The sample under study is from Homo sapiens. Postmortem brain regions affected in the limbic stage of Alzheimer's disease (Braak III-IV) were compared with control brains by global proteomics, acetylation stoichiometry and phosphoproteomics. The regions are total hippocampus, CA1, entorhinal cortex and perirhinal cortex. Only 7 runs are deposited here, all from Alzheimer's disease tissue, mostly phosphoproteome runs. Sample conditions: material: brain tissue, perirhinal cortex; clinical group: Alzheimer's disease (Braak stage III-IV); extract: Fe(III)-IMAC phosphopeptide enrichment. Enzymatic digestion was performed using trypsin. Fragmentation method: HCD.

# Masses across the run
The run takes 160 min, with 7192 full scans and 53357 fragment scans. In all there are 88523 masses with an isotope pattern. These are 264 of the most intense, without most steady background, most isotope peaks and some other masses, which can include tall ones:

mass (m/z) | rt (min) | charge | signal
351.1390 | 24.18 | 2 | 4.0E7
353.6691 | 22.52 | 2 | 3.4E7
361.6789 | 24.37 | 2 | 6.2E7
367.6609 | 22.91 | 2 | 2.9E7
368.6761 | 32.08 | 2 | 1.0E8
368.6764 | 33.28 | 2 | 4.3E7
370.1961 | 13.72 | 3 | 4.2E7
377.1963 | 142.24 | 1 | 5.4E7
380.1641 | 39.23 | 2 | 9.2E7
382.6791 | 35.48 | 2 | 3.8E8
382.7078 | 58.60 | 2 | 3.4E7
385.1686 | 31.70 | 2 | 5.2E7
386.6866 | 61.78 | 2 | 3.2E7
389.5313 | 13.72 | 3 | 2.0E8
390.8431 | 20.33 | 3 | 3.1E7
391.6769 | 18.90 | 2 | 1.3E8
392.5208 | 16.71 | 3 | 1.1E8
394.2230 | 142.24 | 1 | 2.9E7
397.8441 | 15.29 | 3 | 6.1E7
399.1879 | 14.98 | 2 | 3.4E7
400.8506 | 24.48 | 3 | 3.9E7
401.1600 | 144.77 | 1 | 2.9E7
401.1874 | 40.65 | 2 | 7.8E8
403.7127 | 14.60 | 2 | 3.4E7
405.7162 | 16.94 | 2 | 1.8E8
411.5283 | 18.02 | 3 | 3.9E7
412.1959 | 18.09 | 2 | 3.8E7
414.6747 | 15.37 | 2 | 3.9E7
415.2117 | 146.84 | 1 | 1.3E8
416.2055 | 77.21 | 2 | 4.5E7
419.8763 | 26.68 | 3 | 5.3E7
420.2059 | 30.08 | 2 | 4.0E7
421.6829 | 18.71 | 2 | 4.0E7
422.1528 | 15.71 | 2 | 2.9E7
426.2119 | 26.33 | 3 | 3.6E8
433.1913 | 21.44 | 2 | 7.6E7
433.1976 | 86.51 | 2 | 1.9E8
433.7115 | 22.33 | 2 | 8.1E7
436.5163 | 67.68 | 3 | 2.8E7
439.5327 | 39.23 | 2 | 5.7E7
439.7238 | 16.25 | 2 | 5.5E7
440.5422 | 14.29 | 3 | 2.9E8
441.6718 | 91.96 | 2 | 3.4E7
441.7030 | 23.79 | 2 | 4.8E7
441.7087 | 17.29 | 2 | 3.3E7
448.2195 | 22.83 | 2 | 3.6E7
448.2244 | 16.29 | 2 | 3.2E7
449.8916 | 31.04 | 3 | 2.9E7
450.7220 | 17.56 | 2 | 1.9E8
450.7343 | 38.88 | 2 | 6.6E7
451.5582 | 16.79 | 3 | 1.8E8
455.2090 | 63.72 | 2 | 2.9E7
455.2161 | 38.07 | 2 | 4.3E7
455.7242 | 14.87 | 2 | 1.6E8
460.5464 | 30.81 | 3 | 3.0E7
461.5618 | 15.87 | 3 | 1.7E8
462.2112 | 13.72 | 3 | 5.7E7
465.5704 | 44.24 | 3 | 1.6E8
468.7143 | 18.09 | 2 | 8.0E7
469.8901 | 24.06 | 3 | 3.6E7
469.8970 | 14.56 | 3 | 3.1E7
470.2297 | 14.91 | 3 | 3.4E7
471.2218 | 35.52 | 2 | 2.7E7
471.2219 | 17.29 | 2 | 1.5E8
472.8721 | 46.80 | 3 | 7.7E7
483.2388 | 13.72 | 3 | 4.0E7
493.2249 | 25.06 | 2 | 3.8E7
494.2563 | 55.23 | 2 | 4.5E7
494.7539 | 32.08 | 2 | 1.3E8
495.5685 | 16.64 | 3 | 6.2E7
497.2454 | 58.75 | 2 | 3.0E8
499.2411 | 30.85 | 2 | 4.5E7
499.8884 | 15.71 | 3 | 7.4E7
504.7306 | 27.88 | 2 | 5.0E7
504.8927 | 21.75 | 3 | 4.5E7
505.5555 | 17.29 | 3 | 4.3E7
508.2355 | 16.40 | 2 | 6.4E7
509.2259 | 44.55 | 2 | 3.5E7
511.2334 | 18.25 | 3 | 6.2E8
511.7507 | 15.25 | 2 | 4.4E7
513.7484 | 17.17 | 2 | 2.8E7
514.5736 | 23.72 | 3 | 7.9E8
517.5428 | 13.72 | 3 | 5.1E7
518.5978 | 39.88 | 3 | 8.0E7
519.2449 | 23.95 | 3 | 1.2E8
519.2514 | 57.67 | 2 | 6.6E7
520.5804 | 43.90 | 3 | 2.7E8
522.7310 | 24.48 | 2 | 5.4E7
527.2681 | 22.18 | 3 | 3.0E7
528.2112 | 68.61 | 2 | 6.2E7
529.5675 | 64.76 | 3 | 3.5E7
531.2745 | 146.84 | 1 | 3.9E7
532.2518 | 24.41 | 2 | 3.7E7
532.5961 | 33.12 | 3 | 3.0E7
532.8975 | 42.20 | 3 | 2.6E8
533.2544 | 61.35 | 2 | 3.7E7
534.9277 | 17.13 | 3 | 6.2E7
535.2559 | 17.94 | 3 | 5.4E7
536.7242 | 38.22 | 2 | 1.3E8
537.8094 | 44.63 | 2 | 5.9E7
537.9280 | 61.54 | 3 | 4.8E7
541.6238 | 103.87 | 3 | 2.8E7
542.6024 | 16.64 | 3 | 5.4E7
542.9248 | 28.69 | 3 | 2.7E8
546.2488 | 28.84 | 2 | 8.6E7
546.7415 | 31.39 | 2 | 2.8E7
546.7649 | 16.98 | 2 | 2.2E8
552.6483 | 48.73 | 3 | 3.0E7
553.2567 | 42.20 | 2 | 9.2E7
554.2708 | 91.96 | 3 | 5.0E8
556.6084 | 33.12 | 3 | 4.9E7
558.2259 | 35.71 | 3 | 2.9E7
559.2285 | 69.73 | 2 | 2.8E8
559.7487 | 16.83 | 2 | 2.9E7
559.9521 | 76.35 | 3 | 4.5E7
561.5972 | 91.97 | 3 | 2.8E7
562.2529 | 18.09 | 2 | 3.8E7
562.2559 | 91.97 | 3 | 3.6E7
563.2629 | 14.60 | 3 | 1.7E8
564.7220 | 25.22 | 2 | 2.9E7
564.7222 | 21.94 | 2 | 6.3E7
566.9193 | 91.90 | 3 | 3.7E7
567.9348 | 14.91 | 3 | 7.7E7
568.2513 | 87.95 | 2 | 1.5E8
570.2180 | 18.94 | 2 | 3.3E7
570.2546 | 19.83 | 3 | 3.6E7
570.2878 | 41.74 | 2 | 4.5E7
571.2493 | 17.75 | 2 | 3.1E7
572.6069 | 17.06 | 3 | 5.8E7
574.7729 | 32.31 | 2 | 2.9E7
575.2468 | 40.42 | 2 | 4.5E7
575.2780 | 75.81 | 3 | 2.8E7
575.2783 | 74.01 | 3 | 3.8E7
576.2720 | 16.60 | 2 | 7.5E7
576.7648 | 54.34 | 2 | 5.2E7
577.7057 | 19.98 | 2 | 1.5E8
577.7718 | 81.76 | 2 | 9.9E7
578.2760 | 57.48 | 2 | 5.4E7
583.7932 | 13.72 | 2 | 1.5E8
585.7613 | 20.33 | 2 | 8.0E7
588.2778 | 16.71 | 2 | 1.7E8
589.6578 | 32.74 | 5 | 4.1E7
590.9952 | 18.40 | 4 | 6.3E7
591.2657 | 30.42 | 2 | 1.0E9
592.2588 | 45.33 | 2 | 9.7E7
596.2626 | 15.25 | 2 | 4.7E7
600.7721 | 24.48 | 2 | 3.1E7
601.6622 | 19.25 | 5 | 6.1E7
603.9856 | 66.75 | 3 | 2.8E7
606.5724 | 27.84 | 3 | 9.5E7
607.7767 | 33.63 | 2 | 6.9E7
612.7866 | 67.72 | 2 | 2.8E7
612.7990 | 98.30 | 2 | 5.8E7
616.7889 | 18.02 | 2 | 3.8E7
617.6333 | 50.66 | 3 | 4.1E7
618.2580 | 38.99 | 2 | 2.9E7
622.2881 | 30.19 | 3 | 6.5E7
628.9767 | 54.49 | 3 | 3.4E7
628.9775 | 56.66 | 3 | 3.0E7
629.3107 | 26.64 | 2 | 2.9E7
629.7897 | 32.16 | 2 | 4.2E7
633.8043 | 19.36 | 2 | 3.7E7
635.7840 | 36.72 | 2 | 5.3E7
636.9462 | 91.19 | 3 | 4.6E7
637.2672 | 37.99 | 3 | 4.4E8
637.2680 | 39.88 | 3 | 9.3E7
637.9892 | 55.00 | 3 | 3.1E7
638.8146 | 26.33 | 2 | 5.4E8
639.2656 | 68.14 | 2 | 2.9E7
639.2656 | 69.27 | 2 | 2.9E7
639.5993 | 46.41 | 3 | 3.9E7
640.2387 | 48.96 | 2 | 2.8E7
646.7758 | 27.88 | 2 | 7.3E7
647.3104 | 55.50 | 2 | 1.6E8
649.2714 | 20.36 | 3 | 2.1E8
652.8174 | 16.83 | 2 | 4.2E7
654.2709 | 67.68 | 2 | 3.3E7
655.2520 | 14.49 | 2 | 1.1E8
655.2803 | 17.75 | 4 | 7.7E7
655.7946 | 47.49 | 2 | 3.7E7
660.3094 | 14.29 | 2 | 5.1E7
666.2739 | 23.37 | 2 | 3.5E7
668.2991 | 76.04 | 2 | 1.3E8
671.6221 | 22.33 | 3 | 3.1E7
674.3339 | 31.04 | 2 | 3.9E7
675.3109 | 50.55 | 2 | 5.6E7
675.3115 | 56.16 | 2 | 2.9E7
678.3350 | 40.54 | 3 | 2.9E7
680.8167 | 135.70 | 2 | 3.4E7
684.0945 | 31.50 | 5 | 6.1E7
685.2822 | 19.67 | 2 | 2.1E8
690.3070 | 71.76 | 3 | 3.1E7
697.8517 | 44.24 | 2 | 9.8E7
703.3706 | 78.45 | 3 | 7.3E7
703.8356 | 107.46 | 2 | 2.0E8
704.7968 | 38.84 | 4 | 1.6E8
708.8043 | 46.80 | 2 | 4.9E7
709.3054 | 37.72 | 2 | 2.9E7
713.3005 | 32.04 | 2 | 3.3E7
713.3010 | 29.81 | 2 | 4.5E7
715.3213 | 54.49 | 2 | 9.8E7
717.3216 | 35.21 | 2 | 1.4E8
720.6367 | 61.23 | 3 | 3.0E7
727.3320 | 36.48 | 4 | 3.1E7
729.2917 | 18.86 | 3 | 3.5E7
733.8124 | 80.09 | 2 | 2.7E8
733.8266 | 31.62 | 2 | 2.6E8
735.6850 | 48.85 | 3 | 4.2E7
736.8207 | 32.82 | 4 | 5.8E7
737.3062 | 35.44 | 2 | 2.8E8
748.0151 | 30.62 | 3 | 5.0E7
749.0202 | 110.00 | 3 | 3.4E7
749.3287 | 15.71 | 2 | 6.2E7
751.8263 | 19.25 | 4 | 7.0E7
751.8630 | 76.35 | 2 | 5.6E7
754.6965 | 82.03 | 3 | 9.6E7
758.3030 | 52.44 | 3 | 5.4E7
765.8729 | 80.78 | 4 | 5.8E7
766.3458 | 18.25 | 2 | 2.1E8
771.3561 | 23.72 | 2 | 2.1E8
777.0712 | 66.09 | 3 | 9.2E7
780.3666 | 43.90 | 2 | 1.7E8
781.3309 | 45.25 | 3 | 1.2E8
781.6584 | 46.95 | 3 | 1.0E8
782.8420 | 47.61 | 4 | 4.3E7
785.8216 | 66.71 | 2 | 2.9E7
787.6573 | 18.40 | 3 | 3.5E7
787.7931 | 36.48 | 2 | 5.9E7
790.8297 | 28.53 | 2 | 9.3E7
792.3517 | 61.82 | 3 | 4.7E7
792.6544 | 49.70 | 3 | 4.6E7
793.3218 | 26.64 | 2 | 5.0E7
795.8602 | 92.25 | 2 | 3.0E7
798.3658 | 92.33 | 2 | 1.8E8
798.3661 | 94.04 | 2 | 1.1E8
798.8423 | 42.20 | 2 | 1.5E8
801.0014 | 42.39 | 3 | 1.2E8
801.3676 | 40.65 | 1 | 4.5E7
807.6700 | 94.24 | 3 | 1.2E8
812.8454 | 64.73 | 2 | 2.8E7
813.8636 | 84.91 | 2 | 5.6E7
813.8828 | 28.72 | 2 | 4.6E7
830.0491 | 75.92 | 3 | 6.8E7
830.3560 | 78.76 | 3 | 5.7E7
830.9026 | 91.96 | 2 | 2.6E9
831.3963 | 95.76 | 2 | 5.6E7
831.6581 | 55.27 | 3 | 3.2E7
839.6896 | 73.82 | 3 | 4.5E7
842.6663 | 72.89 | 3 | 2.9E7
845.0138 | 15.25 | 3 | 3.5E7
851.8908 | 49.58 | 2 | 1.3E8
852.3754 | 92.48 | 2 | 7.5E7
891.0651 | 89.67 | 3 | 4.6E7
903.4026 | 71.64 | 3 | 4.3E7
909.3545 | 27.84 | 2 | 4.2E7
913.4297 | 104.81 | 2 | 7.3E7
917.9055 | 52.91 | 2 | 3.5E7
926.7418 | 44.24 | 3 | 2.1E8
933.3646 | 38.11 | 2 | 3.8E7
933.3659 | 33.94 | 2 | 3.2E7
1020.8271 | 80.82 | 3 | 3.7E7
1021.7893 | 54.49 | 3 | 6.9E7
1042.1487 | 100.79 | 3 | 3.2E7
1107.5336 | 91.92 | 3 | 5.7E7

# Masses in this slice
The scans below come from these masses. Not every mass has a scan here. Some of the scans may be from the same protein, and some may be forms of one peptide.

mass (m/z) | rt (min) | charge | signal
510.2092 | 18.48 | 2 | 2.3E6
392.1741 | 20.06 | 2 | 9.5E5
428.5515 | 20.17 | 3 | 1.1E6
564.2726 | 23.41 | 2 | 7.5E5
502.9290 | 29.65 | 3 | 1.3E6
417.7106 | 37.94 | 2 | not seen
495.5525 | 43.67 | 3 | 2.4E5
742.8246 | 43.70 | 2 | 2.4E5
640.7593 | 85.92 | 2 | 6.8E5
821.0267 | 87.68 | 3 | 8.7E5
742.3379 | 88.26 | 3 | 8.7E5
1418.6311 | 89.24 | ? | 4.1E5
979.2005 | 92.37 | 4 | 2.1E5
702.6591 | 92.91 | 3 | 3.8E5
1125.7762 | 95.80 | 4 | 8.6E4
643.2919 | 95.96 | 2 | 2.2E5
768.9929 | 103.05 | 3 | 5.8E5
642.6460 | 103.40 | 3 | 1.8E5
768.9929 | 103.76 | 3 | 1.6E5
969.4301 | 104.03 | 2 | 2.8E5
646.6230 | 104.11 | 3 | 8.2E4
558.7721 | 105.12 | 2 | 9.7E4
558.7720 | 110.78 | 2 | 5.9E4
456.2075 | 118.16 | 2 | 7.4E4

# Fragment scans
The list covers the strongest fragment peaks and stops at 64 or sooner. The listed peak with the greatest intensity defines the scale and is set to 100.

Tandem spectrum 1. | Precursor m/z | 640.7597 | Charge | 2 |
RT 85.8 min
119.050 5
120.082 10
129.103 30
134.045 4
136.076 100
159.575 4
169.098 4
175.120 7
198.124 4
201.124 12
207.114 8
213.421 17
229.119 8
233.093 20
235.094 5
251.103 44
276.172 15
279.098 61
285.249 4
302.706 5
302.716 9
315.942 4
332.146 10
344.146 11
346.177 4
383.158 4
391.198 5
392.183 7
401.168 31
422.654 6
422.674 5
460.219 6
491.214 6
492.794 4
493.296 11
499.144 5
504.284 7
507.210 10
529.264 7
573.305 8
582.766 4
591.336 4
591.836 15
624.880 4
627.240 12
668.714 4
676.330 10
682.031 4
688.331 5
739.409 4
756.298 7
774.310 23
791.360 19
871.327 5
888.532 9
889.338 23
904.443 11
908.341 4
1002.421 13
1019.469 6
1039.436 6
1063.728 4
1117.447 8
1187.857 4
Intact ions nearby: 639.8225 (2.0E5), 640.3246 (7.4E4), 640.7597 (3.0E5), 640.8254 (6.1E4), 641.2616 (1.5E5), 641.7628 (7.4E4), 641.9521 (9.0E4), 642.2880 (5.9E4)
Fragment ions: 120.082 [F immonium], 134.045 [y1], 136.076 [Y immonium], 201.124 [internal-DL-28], 229.119 [internal-DL], 235.094 [y2], 251.103 [a2], 276.172 [internal-FK], 279.098 [b2], 332.146 [y3], 344.146 [internal-DLD], 391.198 [internal-DFK], 392.183 [b3], 401.168 [y4-98], 491.214 [internal-DLDF], 499.144 [y4], 504.284 [internal-LDFK], 507.210 [b4], 529.264 [y5-98], 627.240 [y5], 676.330 [y6-98], 756.298 [y6-18], 774.310 [y6], 791.360 [y7-98], 871.327 [y7-18], 889.338 [y7], 904.443 [y8-98], 1002.421 [y8], 1019.469 [y9-98], 1117.447 [y9]
Candidates, best first:
1) YDLDFKS(ph)PTD (confidence 99%)
From: Gamma-enolase (ENO2, P09104)

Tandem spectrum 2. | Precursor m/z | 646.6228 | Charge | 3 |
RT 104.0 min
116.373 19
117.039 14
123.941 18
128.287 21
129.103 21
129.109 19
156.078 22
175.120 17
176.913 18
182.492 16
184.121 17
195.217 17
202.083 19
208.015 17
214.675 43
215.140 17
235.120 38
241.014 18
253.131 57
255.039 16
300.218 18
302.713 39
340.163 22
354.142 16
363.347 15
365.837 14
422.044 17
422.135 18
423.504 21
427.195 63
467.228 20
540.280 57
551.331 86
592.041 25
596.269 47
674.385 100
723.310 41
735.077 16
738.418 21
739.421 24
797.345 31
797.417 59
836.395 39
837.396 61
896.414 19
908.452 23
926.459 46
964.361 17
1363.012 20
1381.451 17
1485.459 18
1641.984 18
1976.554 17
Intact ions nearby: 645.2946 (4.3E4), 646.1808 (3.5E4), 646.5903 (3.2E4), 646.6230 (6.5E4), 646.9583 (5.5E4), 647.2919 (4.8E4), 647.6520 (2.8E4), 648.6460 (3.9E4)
Fragment ions: 156.078 [y1], 235.120 [y2-18], 253.131 [y2], 255.039 [b2], 340.163 [y3], 427.195 [y4], 540.280 [y5], 797.417 [y8], 908.452 [y9-18], 926.459 [y9]
Candidates, best first:
1) SS(ph)AGSLESNVEGSIISSPH (confidence 45%)
2) S(ph)SAGSLESNVEGSIISSPH (confidence 20%)
3) SSAGS(ph)LESNVEGSIISSPH (confidence 15%)
4) SSAGSLES(ph)NVEGSIISSPH (confidence 5%)
From: Isoform 3 of IQ motif and SEC7 domain-containing protein 1 (IQSEC1, Q6DN90-3)

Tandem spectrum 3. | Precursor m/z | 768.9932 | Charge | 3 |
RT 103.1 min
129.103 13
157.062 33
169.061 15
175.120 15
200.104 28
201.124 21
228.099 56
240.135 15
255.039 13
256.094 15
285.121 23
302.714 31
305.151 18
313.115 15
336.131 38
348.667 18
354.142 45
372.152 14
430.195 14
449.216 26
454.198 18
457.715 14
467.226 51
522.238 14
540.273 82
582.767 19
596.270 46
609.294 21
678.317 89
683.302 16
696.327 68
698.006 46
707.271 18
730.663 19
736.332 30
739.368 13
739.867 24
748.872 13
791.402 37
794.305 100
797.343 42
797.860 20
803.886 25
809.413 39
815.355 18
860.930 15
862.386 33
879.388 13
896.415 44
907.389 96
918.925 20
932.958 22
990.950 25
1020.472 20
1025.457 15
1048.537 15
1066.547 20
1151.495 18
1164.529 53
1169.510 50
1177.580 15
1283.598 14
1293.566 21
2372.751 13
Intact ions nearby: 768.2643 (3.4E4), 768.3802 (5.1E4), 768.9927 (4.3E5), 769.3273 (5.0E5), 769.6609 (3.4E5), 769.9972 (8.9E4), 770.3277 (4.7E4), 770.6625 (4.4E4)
Fragment ions: 157.062 [b2-98], 175.120 [y1], 201.124 [internal-SL], 228.099 [b3-98], 255.039 [b2], 285.121 [b4-98], 305.151 [y5-98^2], 348.667 [y6-98^2], 354.142 [y5^2], 372.152 [b5-98], 430.195 [internal-ESNV], 454.198 [y7^2], 540.273 [y4], 582.767 [y10^2], 609.294 [y5-98], 696.327 [y6-98], 707.271 [y5], 736.332 [precursor-98^3], 794.305 [y6], 809.413 [y7-98], 815.355 [b9-98], 907.389 [y7], 1020.472 [y8], 1066.547 [y10-98], 1164.529 [y10], 1293.566 [y11]
Candidates, best first:
1) SS(ph)AGSLESNVEGSIISS(ph)PHMR (confidence 70%)
2) S(ph)SAGSLESNVEGSIISS(ph)PHMR (confidence 25%)
From: Isoform 3 of IQ motif and SEC7 domain-containing protein 1 (IQSEC1, Q6DN90-3)

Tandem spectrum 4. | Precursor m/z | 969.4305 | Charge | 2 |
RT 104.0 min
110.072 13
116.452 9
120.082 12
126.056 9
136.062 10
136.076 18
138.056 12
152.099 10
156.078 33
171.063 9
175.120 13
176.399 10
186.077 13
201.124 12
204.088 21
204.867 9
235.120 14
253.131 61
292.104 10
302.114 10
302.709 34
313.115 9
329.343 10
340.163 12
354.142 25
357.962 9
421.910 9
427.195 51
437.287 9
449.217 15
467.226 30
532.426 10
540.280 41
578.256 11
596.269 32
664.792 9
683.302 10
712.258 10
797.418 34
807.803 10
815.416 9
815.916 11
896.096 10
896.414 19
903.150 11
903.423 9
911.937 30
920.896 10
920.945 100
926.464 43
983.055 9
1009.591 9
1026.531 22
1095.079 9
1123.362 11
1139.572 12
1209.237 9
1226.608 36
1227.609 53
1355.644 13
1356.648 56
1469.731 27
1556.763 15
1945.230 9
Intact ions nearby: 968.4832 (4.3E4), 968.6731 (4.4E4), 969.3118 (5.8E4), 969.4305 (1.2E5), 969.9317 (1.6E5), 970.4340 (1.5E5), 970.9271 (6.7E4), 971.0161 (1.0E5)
Fragment ions: 110.072 [H immonium], 156.078 [y1], 235.120 [y2-18], 253.131 [y2], 340.163 [y3], 427.195 [y4], 540.280 [y5], 712.258 [b7], 797.418 [y8], 926.464 [y9], 1139.572 [y11], 1226.608 [y12], 1227.609 [y12 iso1], 1355.644 [y13]
Candidates, best first:
1) S(ph)SAGSLESNVEGSIISSPH (confidence 60%)
2) SSAGS(ph)LESNVEGSIISSPH (confidence 30%)
3) SS(ph)AGSLESNVEGSIISSPH (confidence 10%)
From: Isoform 3 of IQ motif and SEC7 domain-containing protein 1 (IQSEC1, Q6DN90-3)

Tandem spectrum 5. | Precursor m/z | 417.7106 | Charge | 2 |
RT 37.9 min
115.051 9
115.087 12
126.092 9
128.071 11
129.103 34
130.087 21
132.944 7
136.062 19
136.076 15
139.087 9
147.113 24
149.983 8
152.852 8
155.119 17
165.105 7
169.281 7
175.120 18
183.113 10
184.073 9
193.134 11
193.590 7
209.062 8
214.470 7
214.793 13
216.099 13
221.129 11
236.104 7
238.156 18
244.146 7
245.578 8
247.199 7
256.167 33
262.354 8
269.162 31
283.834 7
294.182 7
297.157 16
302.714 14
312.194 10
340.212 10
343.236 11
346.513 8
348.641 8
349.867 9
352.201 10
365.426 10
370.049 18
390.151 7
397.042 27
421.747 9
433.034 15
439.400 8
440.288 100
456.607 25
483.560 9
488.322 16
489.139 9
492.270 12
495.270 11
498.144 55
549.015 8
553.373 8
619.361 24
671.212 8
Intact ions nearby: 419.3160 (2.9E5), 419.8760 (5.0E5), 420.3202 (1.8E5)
Fragment ions: 115.051 [b2], 129.103 [y1-18], 130.087 [y1-17], 147.113 [y1], 184.073 [b3-98], 294.182 [internal-PPV], 297.157 [b4-98], 340.212 [y7-98^2], 343.236 [y3], 440.288 [y4], 553.373 [y5]
Candidates, best first:
1) GGS(ph)LPPVK (confidence 99%)
From: Metastasis-associated protein MTA1 (MTA1, Q13330)

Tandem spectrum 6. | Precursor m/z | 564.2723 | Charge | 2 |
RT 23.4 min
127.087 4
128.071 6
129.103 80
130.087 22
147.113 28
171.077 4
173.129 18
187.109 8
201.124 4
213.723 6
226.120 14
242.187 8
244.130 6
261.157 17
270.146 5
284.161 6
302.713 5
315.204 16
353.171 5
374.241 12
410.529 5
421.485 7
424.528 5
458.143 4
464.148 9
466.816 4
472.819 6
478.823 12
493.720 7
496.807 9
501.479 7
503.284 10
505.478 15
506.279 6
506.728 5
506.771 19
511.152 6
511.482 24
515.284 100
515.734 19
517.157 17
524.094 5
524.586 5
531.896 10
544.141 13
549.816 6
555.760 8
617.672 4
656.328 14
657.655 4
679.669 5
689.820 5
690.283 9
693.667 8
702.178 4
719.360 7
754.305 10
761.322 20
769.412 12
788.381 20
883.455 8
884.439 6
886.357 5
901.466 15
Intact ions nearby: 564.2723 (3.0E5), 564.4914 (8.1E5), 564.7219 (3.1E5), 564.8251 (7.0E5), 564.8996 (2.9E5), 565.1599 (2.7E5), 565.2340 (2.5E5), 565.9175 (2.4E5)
Fragment ions: 129.103 [y1-18], 130.087 [y1-17], 147.113 [y1], 242.187 [b2], 244.130 [y2-17], 261.157 [y2], 374.241 [y3], 515.284 [precursor-98^2], 555.760 [precursor-17^2], 656.328 [b6-98], 719.360 [y6], 754.305 [b6], 769.412 [b7-98], 788.381 [y7-98], 883.455 [b8-98], 886.357 [y7], 901.466 [y8-98]
Candidates, best first:
1) KIS(ph)TEDINK (confidence 95%)
From: Cyclin-dependent kinase 16 (CDK16, Q00536)

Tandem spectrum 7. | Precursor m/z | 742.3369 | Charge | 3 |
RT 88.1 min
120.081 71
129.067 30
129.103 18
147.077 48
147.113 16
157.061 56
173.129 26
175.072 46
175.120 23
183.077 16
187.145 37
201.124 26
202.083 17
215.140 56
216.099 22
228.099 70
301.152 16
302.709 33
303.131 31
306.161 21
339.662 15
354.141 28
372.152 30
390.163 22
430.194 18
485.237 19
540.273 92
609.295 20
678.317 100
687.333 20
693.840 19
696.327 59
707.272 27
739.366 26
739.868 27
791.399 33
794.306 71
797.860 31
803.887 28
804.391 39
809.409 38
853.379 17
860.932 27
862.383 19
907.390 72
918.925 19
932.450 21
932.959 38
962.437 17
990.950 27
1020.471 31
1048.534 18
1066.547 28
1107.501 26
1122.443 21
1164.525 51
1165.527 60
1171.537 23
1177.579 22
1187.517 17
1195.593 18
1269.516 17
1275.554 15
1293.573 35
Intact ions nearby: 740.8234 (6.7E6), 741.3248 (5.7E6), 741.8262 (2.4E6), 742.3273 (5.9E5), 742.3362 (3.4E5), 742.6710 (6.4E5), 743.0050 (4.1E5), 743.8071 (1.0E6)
Fragment ions: 129.067 [internal-AG], 147.077 [a2], 157.061 [b2-18], 173.129 [internal-SL-28], 175.072 [b2], 175.120 [y1], 201.124 [internal-SL], 202.083 [internal-SN], 216.099 [internal-SAG], 228.099 [b3-18], 301.152 [internal-SNV], 303.131 [b4], 306.161 [y2], 354.141 [y5^2], 372.152 [b5-18], 390.163 [b5], 430.194 [internal-ESNV], 485.237 [b6-18], 540.273 [y4], 609.295 [y5-98], 696.327 [y6-98], 707.272 [y5], 794.306 [y6], 809.409 [y7-98], 907.390 [y7], 1020.471 [y8], 1066.547 [y10-98], 1107.501 [y9], 1164.525 [y10], 1165.527 [y10 iso1], 1187.517 [b13-18], 1195.593 [y11-98], 1275.554 [y11-18], 1293.573 [y11]
Candidates, best first:
1) SSAGSLESNVEGSIISS(ph)PHMR (confidence 99%)
From: Isoform 3 of IQ motif and SEC7 domain-containing protein 1 (IQSEC1, Q6DN90-3)

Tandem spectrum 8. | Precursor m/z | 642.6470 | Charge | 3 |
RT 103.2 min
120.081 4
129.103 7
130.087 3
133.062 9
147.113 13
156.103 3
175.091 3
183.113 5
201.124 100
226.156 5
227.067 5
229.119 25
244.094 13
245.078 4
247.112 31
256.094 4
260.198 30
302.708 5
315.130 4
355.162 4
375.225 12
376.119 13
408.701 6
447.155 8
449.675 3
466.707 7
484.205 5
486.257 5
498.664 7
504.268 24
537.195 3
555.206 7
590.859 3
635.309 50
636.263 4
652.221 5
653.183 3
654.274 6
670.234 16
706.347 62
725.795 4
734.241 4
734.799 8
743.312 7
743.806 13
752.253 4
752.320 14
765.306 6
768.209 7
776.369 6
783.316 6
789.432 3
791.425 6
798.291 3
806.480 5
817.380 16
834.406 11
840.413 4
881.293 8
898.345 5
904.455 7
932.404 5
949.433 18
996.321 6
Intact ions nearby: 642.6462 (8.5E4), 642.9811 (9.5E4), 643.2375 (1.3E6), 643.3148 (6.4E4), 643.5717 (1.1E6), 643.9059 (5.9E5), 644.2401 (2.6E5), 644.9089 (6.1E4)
Fragment ions: 226.156 [b2], 247.112 [y2], 789.432 [b7], 791.425 [b15-98^2], 806.480 [b8-98], 840.413 [b15^2], 904.455 [b8]
Candidates, best first:
1) KPS(ph)LIGLDPEQGHLNPM (confidence 55%)
From: Phosphatidylinositol 3,4,5-trisphosphate-dependent Rac exchanger 1 protein (PREX1, Q8TCU6), if the peptide is right

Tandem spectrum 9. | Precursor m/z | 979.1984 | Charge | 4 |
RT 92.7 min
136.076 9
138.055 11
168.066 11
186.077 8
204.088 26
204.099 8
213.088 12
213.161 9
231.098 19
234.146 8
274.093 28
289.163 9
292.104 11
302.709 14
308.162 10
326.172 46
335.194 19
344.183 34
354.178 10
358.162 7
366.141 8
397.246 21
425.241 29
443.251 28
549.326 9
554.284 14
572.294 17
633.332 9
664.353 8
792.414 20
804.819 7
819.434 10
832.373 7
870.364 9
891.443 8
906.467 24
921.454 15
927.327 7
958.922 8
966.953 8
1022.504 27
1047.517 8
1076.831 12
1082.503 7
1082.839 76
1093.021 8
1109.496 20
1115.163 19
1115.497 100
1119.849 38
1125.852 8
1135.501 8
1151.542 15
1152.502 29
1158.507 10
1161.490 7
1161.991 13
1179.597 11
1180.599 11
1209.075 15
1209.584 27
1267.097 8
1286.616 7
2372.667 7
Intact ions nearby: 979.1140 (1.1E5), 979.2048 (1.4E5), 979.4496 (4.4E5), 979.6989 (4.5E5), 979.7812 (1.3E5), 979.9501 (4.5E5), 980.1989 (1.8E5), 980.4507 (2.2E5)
Fragment ions: 136.076 [Y immonium], 213.088 [b2-18], 231.098 [b2], 234.146 [y2], 326.172 [b3-18], 335.194 [y3], 344.183 [b3], 425.241 [b4-18], 443.251 [b4], 549.326 [y5], 554.284 [b5-18], 572.294 [b5], 664.353 [y6], 792.414 [y7], 921.454 [y8], 1022.504 [y9], 1047.517 [y19^2], 1151.542 [y10], 1209.075 [y22^2], 1209.584 [y22^2 iso1]
Candidates, best first:
1) ETLVEPGS(ph)FSQQNGEHPKPALDTGYETEQDTITSK (confidence 45%)
2) ETLVEPGSFS(ph)QQNGEHPKPALDTGYETEQDTITSK (confidence 45%)
From: Semaphorin-4D (SEMA4D, Q92854)

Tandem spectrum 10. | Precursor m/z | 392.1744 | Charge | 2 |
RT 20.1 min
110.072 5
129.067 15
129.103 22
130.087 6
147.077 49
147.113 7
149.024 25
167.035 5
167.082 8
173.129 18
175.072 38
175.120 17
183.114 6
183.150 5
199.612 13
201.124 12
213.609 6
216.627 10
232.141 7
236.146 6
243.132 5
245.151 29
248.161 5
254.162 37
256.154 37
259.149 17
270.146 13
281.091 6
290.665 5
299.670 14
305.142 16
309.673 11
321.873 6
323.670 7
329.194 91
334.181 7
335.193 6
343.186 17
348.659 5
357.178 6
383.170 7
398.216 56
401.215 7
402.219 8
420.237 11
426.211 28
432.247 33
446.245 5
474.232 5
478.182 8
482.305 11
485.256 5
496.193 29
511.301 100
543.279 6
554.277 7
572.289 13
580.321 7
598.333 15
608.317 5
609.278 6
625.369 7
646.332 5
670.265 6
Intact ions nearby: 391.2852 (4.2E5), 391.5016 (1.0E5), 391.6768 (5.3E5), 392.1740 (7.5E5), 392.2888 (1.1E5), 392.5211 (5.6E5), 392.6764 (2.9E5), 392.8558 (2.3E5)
Fragment ions: 147.077 [a2], 173.129 [internal-SL-28], 175.072 [b2], 175.120 [y1], 183.114 [internal-SL-18], 199.612 [y4-98^2], 201.124 [internal-SL], 232.141 [y2], 256.154 [y5-98^2], 270.146 [b3-18], 281.091 [internal-LS(ph)], 299.670 [y6-98^2], 305.142 [y5^2], 329.194 [y3], 343.186 [precursor-98^2], 348.659 [y6^2], 357.178 [b4-98], 383.170 [precursor-18^2], 398.216 [y4-98], 478.182 [y4-18], 496.193 [y4], 511.301 [y5-98], 598.333 [y6-98], 609.278 [y5]
Candidates, best first:
1) SSLS(ph)PGR (confidence 99%)
From: Probable ATP-dependent RNA helicase DDX23 (DDX23, Q9BUQ8) (or a close relative)

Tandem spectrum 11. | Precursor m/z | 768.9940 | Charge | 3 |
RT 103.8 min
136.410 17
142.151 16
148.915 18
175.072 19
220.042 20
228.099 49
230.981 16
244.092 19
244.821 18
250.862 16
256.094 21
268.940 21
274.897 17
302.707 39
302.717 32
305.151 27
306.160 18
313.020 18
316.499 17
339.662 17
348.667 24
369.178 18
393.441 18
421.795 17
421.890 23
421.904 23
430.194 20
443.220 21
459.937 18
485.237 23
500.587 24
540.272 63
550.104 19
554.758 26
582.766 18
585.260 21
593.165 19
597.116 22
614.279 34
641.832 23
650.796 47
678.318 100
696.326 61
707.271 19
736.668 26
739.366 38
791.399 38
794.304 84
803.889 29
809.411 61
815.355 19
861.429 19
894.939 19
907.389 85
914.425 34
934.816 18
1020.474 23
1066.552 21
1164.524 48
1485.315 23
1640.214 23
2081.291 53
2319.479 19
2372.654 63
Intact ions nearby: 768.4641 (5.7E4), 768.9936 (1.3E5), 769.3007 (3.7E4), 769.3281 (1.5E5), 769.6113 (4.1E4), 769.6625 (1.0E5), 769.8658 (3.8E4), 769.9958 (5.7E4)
Compared with scan 7, this peptide measures about 79.97 Da heavier. Recurring here: scan 7's b2, y2, y4, y5, y6, y7, y8 and y10.
Fragment ions: 175.072 [b2], 228.099 [b3-18], 305.151 [y5-98^2], 306.160 [y2], 348.667 [y6-98^2], 430.194 [internal-ESNV], 443.220 [y3], 485.237 [b6-98], 540.272 [y4], 582.766 [y10^2], 614.279 [b7-98], 696.326 [y6-98], 707.271 [y5], 794.304 [y6], 809.411 [y7-98], 815.355 [b9-98], 907.389 [y7], 914.425 [b10-98], 1020.474 [y8], 1066.552 [y10-98], 1164.524 [y10]
Candidates, best first:
1) SSAGS(ph)LESNVEGSIISS(ph)PHMR (confidence 60%)
2) SSAGSLES(ph)NVEGSIISS(ph)PHMR (confidence 25%)
3) S(ph)SAGSLESNVEGSIISS(ph)PHMR (confidence 5%)
4) SS(ph)AGSLESNVEGSIISS(ph)PHMR (confidence 5%)
From: Isoform 3 of IQ motif and SEC7 domain-containing protein 1 (IQSEC1, Q6DN90-3)

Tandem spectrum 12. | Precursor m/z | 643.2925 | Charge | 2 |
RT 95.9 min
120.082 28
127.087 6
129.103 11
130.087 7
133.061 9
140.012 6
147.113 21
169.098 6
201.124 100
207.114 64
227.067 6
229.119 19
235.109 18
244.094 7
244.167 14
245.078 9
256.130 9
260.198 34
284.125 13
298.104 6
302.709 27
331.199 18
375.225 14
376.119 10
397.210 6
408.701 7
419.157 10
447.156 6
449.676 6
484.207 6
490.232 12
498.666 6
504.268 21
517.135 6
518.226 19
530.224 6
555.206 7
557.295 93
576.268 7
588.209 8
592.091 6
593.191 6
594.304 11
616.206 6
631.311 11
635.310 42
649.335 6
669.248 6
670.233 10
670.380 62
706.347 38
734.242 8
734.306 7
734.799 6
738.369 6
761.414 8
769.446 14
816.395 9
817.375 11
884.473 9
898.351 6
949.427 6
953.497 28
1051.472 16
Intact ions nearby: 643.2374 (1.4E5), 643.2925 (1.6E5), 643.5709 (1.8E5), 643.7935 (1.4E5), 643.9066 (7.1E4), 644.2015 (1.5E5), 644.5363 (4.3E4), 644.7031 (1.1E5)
Fragment ions: 120.082 [F immonium], 129.103 [y1-18], 130.087 [y1-17], 147.113 [y1], 207.114 [a2], 235.109 [b2], 244.167 [y2], 331.199 [y3], 419.157 [b4-98], 517.135 [b4], 518.226 [b5-98], 557.295 [y5], 588.209 [a5], 594.304 [precursor-98^2], 616.206 [b5], 631.311 [b6-98], 670.380 [y6], 769.446 [y7], 884.473 [y8], 953.497 [y9-98], 1051.472 [y9]
Candidates, best first:
1) SFS(ph)DVLPESPK (confidence 99%)
From: GTPase-activating Rap/Ran-GAP domain-like protein 3 (GARNL3, Q5VVW2)

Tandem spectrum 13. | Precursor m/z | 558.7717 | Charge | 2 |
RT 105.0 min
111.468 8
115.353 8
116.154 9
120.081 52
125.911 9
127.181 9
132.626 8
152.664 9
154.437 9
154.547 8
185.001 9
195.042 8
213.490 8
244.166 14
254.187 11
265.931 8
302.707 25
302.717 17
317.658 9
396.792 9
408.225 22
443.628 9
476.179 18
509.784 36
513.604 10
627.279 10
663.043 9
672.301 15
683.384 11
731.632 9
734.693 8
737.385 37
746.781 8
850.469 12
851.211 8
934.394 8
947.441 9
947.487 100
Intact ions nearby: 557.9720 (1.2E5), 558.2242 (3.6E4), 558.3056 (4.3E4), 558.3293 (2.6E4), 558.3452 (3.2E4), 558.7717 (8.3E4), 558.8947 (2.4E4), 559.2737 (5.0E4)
Fragment ions: 120.081 [F immonium], 408.225 [y4], 509.784 [precursor-98^2], 737.385 [y7], 850.469 [y8]
Candidates, best first:
1) VS(ph)LSEIGFGK (confidence 90%)
From: Cyclin-dependent kinase 16 (CDK16, Q00536)

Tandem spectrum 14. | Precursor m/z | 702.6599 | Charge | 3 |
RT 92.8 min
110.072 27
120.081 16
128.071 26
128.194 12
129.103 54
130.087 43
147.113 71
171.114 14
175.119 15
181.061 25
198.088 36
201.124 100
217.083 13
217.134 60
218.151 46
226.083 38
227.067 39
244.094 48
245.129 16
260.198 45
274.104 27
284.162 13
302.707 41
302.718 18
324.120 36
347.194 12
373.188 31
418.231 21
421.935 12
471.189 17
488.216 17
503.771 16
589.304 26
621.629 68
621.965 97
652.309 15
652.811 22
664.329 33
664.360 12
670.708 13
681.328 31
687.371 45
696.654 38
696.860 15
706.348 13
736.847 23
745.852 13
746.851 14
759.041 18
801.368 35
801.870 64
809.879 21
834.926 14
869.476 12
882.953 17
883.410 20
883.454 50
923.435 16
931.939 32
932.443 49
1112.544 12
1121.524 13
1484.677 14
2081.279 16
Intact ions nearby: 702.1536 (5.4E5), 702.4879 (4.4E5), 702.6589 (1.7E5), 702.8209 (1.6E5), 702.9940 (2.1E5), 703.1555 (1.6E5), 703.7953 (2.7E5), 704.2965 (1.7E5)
Fragment ions: 110.072 [H immonium], 120.081 [F immonium], 129.103 [y1-18], 130.087 [y1-17], 147.113 [y1], 171.114 [internal-GL], 201.124 [y2-17], 217.083 [internal-ES], 217.134 [internal-PF-28], 218.151 [y2], 226.083 [b2-18], 227.067 [b2-17], 244.094 [b2], 245.129 [internal-PF], 274.104 [internal-ESG], 324.120 [b3-17], 347.194 [y3], 373.188 [internal-PFQ], 418.231 [y4], 471.189 [b4-17], 488.216 [b4], 503.771 [y10-98^2], 621.629 [y17^3], 621.965 [y17^3 iso1], 681.328 [y13^2], 687.371 [y7], 696.654 [precursor-18^3], 696.860 [y14-98^2], 736.847 [y14-18^2], 745.852 [y14^2], 801.368 [y15-17^2], 801.870 [y15-17^2 iso1], 809.879 [y15^2], 869.476 [y9-98], 882.953 [y17-98^2], 883.410 [y16^2], 923.435 [y17-17^2], 931.939 [y17^2], 932.443 [y17^2 iso1]
Candidates, best first:
1) QDPFQESGLHLS(ph)PTAAEAK (confidence 99%)
From: Na(+)/H(+) exchange regulatory cofactor NHE-RF2 (NHERF2, Q15599)

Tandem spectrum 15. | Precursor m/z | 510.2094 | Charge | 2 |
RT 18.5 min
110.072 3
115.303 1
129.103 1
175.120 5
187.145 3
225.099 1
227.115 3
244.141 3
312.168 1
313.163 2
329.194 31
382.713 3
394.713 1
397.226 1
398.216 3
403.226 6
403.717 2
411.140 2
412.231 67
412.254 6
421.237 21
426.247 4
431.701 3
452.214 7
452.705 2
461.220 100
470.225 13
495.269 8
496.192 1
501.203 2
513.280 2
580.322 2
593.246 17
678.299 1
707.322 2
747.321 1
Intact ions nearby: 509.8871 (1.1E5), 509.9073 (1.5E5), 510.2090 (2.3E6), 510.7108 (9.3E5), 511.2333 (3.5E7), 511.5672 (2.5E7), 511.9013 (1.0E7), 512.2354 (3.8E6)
Relative to scan 10, this peptide measures about 236.07 Da heavier. The peaks in common include that scan's y1, y3 and y4. Moved by the same mass: that scan's b2 to 411.140 (b3 here).
Fragment ions: 175.120 [y1], 227.115 [b2-17], 244.141 [b2], 312.168 [y3-17], 313.163 [b3-98], 329.194 [y3], 398.216 [y4-98], 411.140 [b3], 426.247 [b4-98], 461.220 [precursor-98^2], 496.192 [y4], 501.203 [precursor-18^2], 593.246 [b5-98], 678.299 [y6-98], 747.321 [b7-98]
Candidates, best first:
1) RSS(ph)LS(ph)PGR (confidence 98%)
From: Probable ATP-dependent RNA helicase DDX23 (DDX23, Q9BUQ8)

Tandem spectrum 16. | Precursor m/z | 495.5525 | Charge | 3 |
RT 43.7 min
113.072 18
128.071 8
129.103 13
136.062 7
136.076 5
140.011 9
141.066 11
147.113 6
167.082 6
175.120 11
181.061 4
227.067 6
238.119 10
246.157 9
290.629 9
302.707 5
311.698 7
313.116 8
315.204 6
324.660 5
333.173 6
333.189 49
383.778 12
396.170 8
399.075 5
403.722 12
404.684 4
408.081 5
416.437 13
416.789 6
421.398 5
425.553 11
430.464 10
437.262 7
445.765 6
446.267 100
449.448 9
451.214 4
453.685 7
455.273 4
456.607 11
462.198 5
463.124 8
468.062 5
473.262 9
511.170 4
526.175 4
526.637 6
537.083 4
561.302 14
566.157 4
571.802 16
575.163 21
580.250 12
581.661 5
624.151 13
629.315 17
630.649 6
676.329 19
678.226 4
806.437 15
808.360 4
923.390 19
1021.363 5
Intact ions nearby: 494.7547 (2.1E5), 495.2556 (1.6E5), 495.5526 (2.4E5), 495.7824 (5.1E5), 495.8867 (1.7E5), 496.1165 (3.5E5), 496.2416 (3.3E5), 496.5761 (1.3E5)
Fragment ions: 175.120 [y1], 227.067 [b2-18], 246.157 [y2], 333.189 [y3], 473.262 [y8^2], 561.302 [y5], 571.802 [y10-98^2], 629.315 [y11-98^2], 676.329 [y6], 678.226 [b5-18], 1021.363 [b8-18]
Candidates, best first:
1) EDS(ph)QRIDDLSAR (confidence 99%)
From: Semaphorin-4D (SEMA4D, Q92854)

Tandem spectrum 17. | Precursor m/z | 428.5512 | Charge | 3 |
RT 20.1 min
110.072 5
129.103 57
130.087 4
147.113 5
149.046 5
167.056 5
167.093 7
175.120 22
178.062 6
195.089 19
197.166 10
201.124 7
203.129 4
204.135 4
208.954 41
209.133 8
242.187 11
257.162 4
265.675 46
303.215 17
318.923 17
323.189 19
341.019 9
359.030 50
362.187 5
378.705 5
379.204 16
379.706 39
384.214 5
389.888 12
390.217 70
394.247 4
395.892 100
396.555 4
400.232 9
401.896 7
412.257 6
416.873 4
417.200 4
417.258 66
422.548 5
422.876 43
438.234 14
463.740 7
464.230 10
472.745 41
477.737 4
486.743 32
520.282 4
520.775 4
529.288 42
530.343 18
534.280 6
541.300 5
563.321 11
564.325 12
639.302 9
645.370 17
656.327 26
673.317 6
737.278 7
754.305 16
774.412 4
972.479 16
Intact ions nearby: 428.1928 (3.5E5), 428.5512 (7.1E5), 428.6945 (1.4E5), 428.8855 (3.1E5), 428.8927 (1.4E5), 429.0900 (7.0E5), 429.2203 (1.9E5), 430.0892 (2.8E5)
Relative to scan 6, the neutral mass is about 156.10 Da heavier. Recurring here: that scan's b2 and b6. Shifted by that mass: scan 6's y1 to 303.215 (y2 here), y2 to 417.258 (y3 here), y3 to 530.343 (y4 here).
Fragment ions: 175.120 [y1], 209.133 [y3^2], 242.187 [b2], 257.162 [y4-17^2], 265.675 [y4^2], 303.215 [y2], 323.189 [y5^2], 378.705 [y6-18^2], 395.892 [precursor-98^3], 400.232 [y3-17], 412.257 [b4-98], 417.258 [y3], 422.548 [precursor-18^3], 422.876 [precursor-17^3], 438.234 [y7^2], 472.745 [y8-98^2], 529.288 [y9-98^2], 530.343 [y4], 541.300 [b5-98], 645.370 [y5], 656.327 [b6-98], 737.278 [b6-17], 754.305 [b6], 774.412 [y6]
Candidates, best first:
1) KIS(ph)TEDINKR (confidence 95%)
From: Cyclin-dependent kinase 16 (CDK16, Q00536)

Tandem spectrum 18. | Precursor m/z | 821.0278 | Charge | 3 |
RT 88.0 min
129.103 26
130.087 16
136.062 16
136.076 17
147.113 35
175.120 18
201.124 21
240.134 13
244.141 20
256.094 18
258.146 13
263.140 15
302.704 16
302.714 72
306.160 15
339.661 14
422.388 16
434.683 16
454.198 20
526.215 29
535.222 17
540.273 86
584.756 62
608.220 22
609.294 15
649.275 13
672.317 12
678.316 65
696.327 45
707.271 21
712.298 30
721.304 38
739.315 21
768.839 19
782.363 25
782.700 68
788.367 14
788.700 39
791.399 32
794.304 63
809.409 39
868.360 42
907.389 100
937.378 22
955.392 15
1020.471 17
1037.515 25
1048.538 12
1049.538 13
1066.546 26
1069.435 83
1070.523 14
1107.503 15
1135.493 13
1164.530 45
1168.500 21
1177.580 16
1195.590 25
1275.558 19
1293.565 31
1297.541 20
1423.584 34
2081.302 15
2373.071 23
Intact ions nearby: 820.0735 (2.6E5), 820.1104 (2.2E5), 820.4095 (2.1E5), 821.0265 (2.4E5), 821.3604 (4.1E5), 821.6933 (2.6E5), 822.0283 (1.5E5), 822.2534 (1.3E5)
Relative to scan 7, this peptide measures about 236.07 Da heavier. Shared peaks include scan 7's y4, y5, y6, y7, y8, y9, y10 and y11.
Fragment ions: 175.120 [y1], 201.124 [internal-SL], 240.134 [internal-GSL-18], 244.141 [b2], 258.146 [internal-GSL], 306.160 [y2], 434.683 [b8^2], 454.198 [y7^2], 526.215 [b10-18^2], 535.222 [b10^2], 540.273 [y4], 584.756 [b11^2], 608.220 [b6-18], 609.294 [y5-98], 649.275 [b12^2], 672.317 [b14-98^2], 696.327 [y6-98], 707.271 [y5], 712.298 [b14-18^2], 721.304 [b14^2], 739.315 [b7], 768.839 [b15-18^2], 788.367 [precursor-98^3], 794.304 [y6], 809.409 [y7-98], 868.360 [b8], 907.389 [y7], 937.378 [b9-18], 955.392 [b9], 1020.471 [y8], 1066.546 [y10-98], 1069.435 [b10], 1070.523 [b11-98], 1107.503 [y9], 1164.530 [y10], 1168.500 [b11], 1195.590 [y11-98], 1275.558 [y11-18], 1293.565 [y11], 1297.541 [b12], 1423.584 [b14-18]
Candidates, best first:
1) RSS(ph)AGSLESNVEGSIISS(ph)PHMR (confidence 65%)
2) RSSAGS(ph)LESNVEGSIISS(ph)PHMR (confidence 15%)
3) RS(ph)SAGSLESNVEGSIISS(ph)PHMR (confidence 15%)
From: Isoform 3 of IQ motif and SEC7 domain-containing protein 1 (IQSEC1, Q6DN90-3)

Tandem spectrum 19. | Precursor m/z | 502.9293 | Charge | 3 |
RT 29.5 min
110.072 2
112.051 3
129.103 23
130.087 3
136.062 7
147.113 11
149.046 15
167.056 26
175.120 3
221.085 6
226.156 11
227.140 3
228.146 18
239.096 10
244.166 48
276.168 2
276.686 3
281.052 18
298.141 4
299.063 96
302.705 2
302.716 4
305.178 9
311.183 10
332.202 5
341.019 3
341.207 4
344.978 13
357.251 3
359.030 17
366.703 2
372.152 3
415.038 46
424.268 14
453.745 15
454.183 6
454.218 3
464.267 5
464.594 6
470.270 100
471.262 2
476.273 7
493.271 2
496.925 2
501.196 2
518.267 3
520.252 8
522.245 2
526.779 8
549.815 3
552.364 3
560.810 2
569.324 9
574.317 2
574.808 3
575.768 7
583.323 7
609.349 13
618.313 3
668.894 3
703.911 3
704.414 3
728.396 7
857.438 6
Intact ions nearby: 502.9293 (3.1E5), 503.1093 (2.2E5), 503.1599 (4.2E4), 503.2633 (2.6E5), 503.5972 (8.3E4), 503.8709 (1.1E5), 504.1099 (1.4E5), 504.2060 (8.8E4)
Fragment ions: 129.103 [y1-18], 130.087 [y1-17], 147.113 [y1], 226.156 [y2-18], 227.140 [y2-17], 228.146 [b2], 244.166 [y2], 276.686 [b5-98^2], 311.183 [b3-98], 341.207 [b6-98^2], 357.251 [y3], 372.152 [internal-NEQ], 424.268 [b4-98], 470.270 [precursor-98^3], 493.271 [y8^2], 496.925 [precursor-18^3], 501.196 [internal-ENEQ], 522.245 [b4], 526.779 [b9-98^2], 549.815 [y9^2], 552.364 [b5-98], 575.768 [b9^2], 583.323 [b10-98^2], 728.396 [y6], 857.438 [y7]
Candidates, best first:
1) RAT(ph)LKENEQIPK (confidence 99%)
From: N-chimaerin (CHN1, P15882)

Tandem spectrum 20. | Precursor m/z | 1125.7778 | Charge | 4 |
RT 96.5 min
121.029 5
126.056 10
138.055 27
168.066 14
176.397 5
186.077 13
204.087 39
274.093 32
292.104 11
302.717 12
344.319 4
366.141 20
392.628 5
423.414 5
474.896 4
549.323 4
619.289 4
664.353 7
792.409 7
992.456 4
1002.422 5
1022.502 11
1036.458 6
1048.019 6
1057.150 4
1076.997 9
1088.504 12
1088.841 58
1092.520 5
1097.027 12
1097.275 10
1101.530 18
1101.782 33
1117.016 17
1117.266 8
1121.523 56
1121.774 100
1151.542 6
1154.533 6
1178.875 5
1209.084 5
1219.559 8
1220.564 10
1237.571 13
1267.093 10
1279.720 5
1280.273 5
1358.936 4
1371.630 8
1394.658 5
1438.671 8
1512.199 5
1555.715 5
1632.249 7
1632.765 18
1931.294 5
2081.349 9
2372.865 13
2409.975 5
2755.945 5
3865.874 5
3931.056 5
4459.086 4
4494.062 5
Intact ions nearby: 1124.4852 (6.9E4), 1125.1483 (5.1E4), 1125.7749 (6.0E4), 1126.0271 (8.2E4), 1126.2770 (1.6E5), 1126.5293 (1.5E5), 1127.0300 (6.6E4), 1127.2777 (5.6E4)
Fragment ions: 549.323 [y5], 619.289 [b10^2], 664.353 [y6], 792.409 [y7], 1022.502 [y9], 1088.504 [y30^3], 1121.523 [precursor-17^4], 1121.774 [precursor-17^4 iso1], 1151.542 [y10], 1209.084 [y22^2], 1219.559 [b10-18], 1220.564 [b10-18 iso1], 1237.571 [b10], 1371.630 [y12], 1394.658 [y25^2], 1632.249 [y30^2], 1632.765 [y30^2 iso1]
Candidates, best first:
1) EQS(ph)LKETLVEPGSFSQQN(deam)GEHPKPALDTGYETEQDTITSK (confidence 35%)
2) EQS(ph)LKETLVEPGSFSQQNGEHPKPALDTGYETEQDTITSK isolated at M+1 (confidence 10%)
3) EQSLKET(ph)LVEPGSFSQQNGEHPKPALDTGYETEQDTITSK isolated at M+1 (confidence 10%)
From: Semaphorin-4D (SEMA4D, Q92854), if the peptide is right

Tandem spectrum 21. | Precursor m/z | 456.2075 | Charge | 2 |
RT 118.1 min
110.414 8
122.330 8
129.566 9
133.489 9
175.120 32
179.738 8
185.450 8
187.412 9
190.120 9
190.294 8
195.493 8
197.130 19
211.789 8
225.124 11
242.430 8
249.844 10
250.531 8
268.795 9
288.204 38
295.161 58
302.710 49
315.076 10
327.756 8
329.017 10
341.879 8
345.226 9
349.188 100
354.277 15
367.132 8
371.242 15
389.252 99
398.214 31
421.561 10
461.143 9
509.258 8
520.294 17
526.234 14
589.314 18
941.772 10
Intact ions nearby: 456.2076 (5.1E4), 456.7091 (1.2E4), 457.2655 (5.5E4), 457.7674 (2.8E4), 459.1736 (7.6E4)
Fragment ions: 175.120 [y1], 197.130 [a2], 225.124 [b2], 288.204 [y2], 295.161 [y5-98^2], 371.242 [y3-18], 389.252 [y3], 520.294 [y4], 526.234 [b5-98], 589.314 [y5-98]
Candidates, best first:
1) (pyro)-QLS(ph)MTLR (confidence 99%)
From: Cyclin-dependent kinase 16 (CDK16, Q00536)

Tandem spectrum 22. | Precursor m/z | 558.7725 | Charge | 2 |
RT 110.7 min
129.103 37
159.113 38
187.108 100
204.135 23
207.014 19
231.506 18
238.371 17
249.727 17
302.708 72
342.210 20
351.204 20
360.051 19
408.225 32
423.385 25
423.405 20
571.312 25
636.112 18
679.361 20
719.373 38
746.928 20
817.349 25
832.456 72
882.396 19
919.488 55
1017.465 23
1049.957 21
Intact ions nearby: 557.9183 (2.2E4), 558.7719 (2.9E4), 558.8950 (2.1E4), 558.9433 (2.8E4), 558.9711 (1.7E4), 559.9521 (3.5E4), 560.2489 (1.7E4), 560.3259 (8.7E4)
Fragment ions: 129.103 [y1-18], 159.113 [a2], 187.108 [b2], 204.135 [y2], 351.204 [y3], 408.225 [y4], 719.373 [y7-98], 817.349 [y7], 832.456 [y8-98], 919.488 [y9-98], 1017.465 [y9]
Candidates, best first:
1) VSLS(ph)EIGFGK (confidence 99%)
From: Cyclin-dependent kinase 16 (CDK16, Q00536)

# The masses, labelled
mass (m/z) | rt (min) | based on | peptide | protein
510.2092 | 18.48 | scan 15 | RSS(ph)LS(ph)PGR | DDX23
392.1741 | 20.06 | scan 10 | SSLS(ph)PGR | DDX23 (or a close relative)
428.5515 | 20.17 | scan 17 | KIS(ph)TEDINKR | CDK16
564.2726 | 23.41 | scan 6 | KIS(ph)TEDINK | CDK16
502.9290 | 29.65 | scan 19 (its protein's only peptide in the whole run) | RAT(ph)LKENEQIPK | CHN1 (rests on one peptide)
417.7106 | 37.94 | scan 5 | GGS(ph)LPPVK | MTA1
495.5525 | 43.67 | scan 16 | EDS(ph)QRIDDLSAR | SEMA4D
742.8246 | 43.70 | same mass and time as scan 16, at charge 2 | EDS(ph)QRIDDLSAR | SEMA4D
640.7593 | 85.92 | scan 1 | YDLDFKS(ph)PTD | ENO2
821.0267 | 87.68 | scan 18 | RSS(ph)AGSLESNVEGSIISS(ph)PHMR (site uncertain) | IQSEC1
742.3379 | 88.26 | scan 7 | SSAGSLESNVEGSIISS(ph)PHMR | IQSEC1
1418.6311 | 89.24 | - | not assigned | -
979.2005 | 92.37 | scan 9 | ETLVEPGS(ph)FSQQNGEHPKPALDTGYETEQDTITSK (site uncertain) | SEMA4D
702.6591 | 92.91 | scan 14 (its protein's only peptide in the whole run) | QDPFQESGLHLS(ph)PTAAEAK | NHERF2 (rests on one peptide)
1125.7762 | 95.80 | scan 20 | EQS(ph)LKETLVEPGSFSQQN(deam)GEHPKPALDTGYETEQDTITSK (only a guess) | SEMA4D, if the peptide is right
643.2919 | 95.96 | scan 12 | SFS(ph)DVLPESPK | GARNL3
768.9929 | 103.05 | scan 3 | SS(ph)AGSLESNVEGSIISS(ph)PHMR (site uncertain) | IQSEC1
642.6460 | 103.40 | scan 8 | KPS(ph)LIGLDPEQGHLNPM (uncertain) | PREX1, if the peptide is right
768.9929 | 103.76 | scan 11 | SSAGS(ph)LESNVEGSIISS(ph)PHMR (site uncertain) | IQSEC1
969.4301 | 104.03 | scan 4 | S(ph)SAGSLESNVEGSIISSPH (site uncertain) | IQSEC1
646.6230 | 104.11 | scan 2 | SS(ph)AGSLESNVEGSIISSPH (site uncertain) | IQSEC1
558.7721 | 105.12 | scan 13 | VS(ph)LSEIGFGK | CDK16
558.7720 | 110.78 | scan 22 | VSLS(ph)EIGFGK | CDK16
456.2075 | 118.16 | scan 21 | (pyro)-QLS(ph)MTLR | CDK16

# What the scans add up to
- Scans 2, 3, 4, 7, 11 and 18: 3 peptides of Isoform 3 of IQ motif and SEC7 domain-containing protein 1 (IQSEC1, Q6DN90-3). These scans cover residues 924-945 of its 1114 residues.
- Scans 6, 13, 17, 21 and 22: 4 peptides of Cyclin-dependent kinase 16 (CDK16, Q00536). These scans cover residues 10-16, 108-117 and 152-161 of its 496 residues.
- Scans 9 and 16: 2 peptides of Semaphorin-4D (SEMA4D, Q92854). These scans cover residues 791-825 and 831-842 of its 862 residues. Scan 20 may belong here too.
- Scans 10 and 15: 2 peptides of Probable ATP-dependent RNA helicase DDX23 (DDX23, Q9BUQ8). These scans cover residues 105-112 of its 820 residues. 1 of the peptides could also come from a close relative.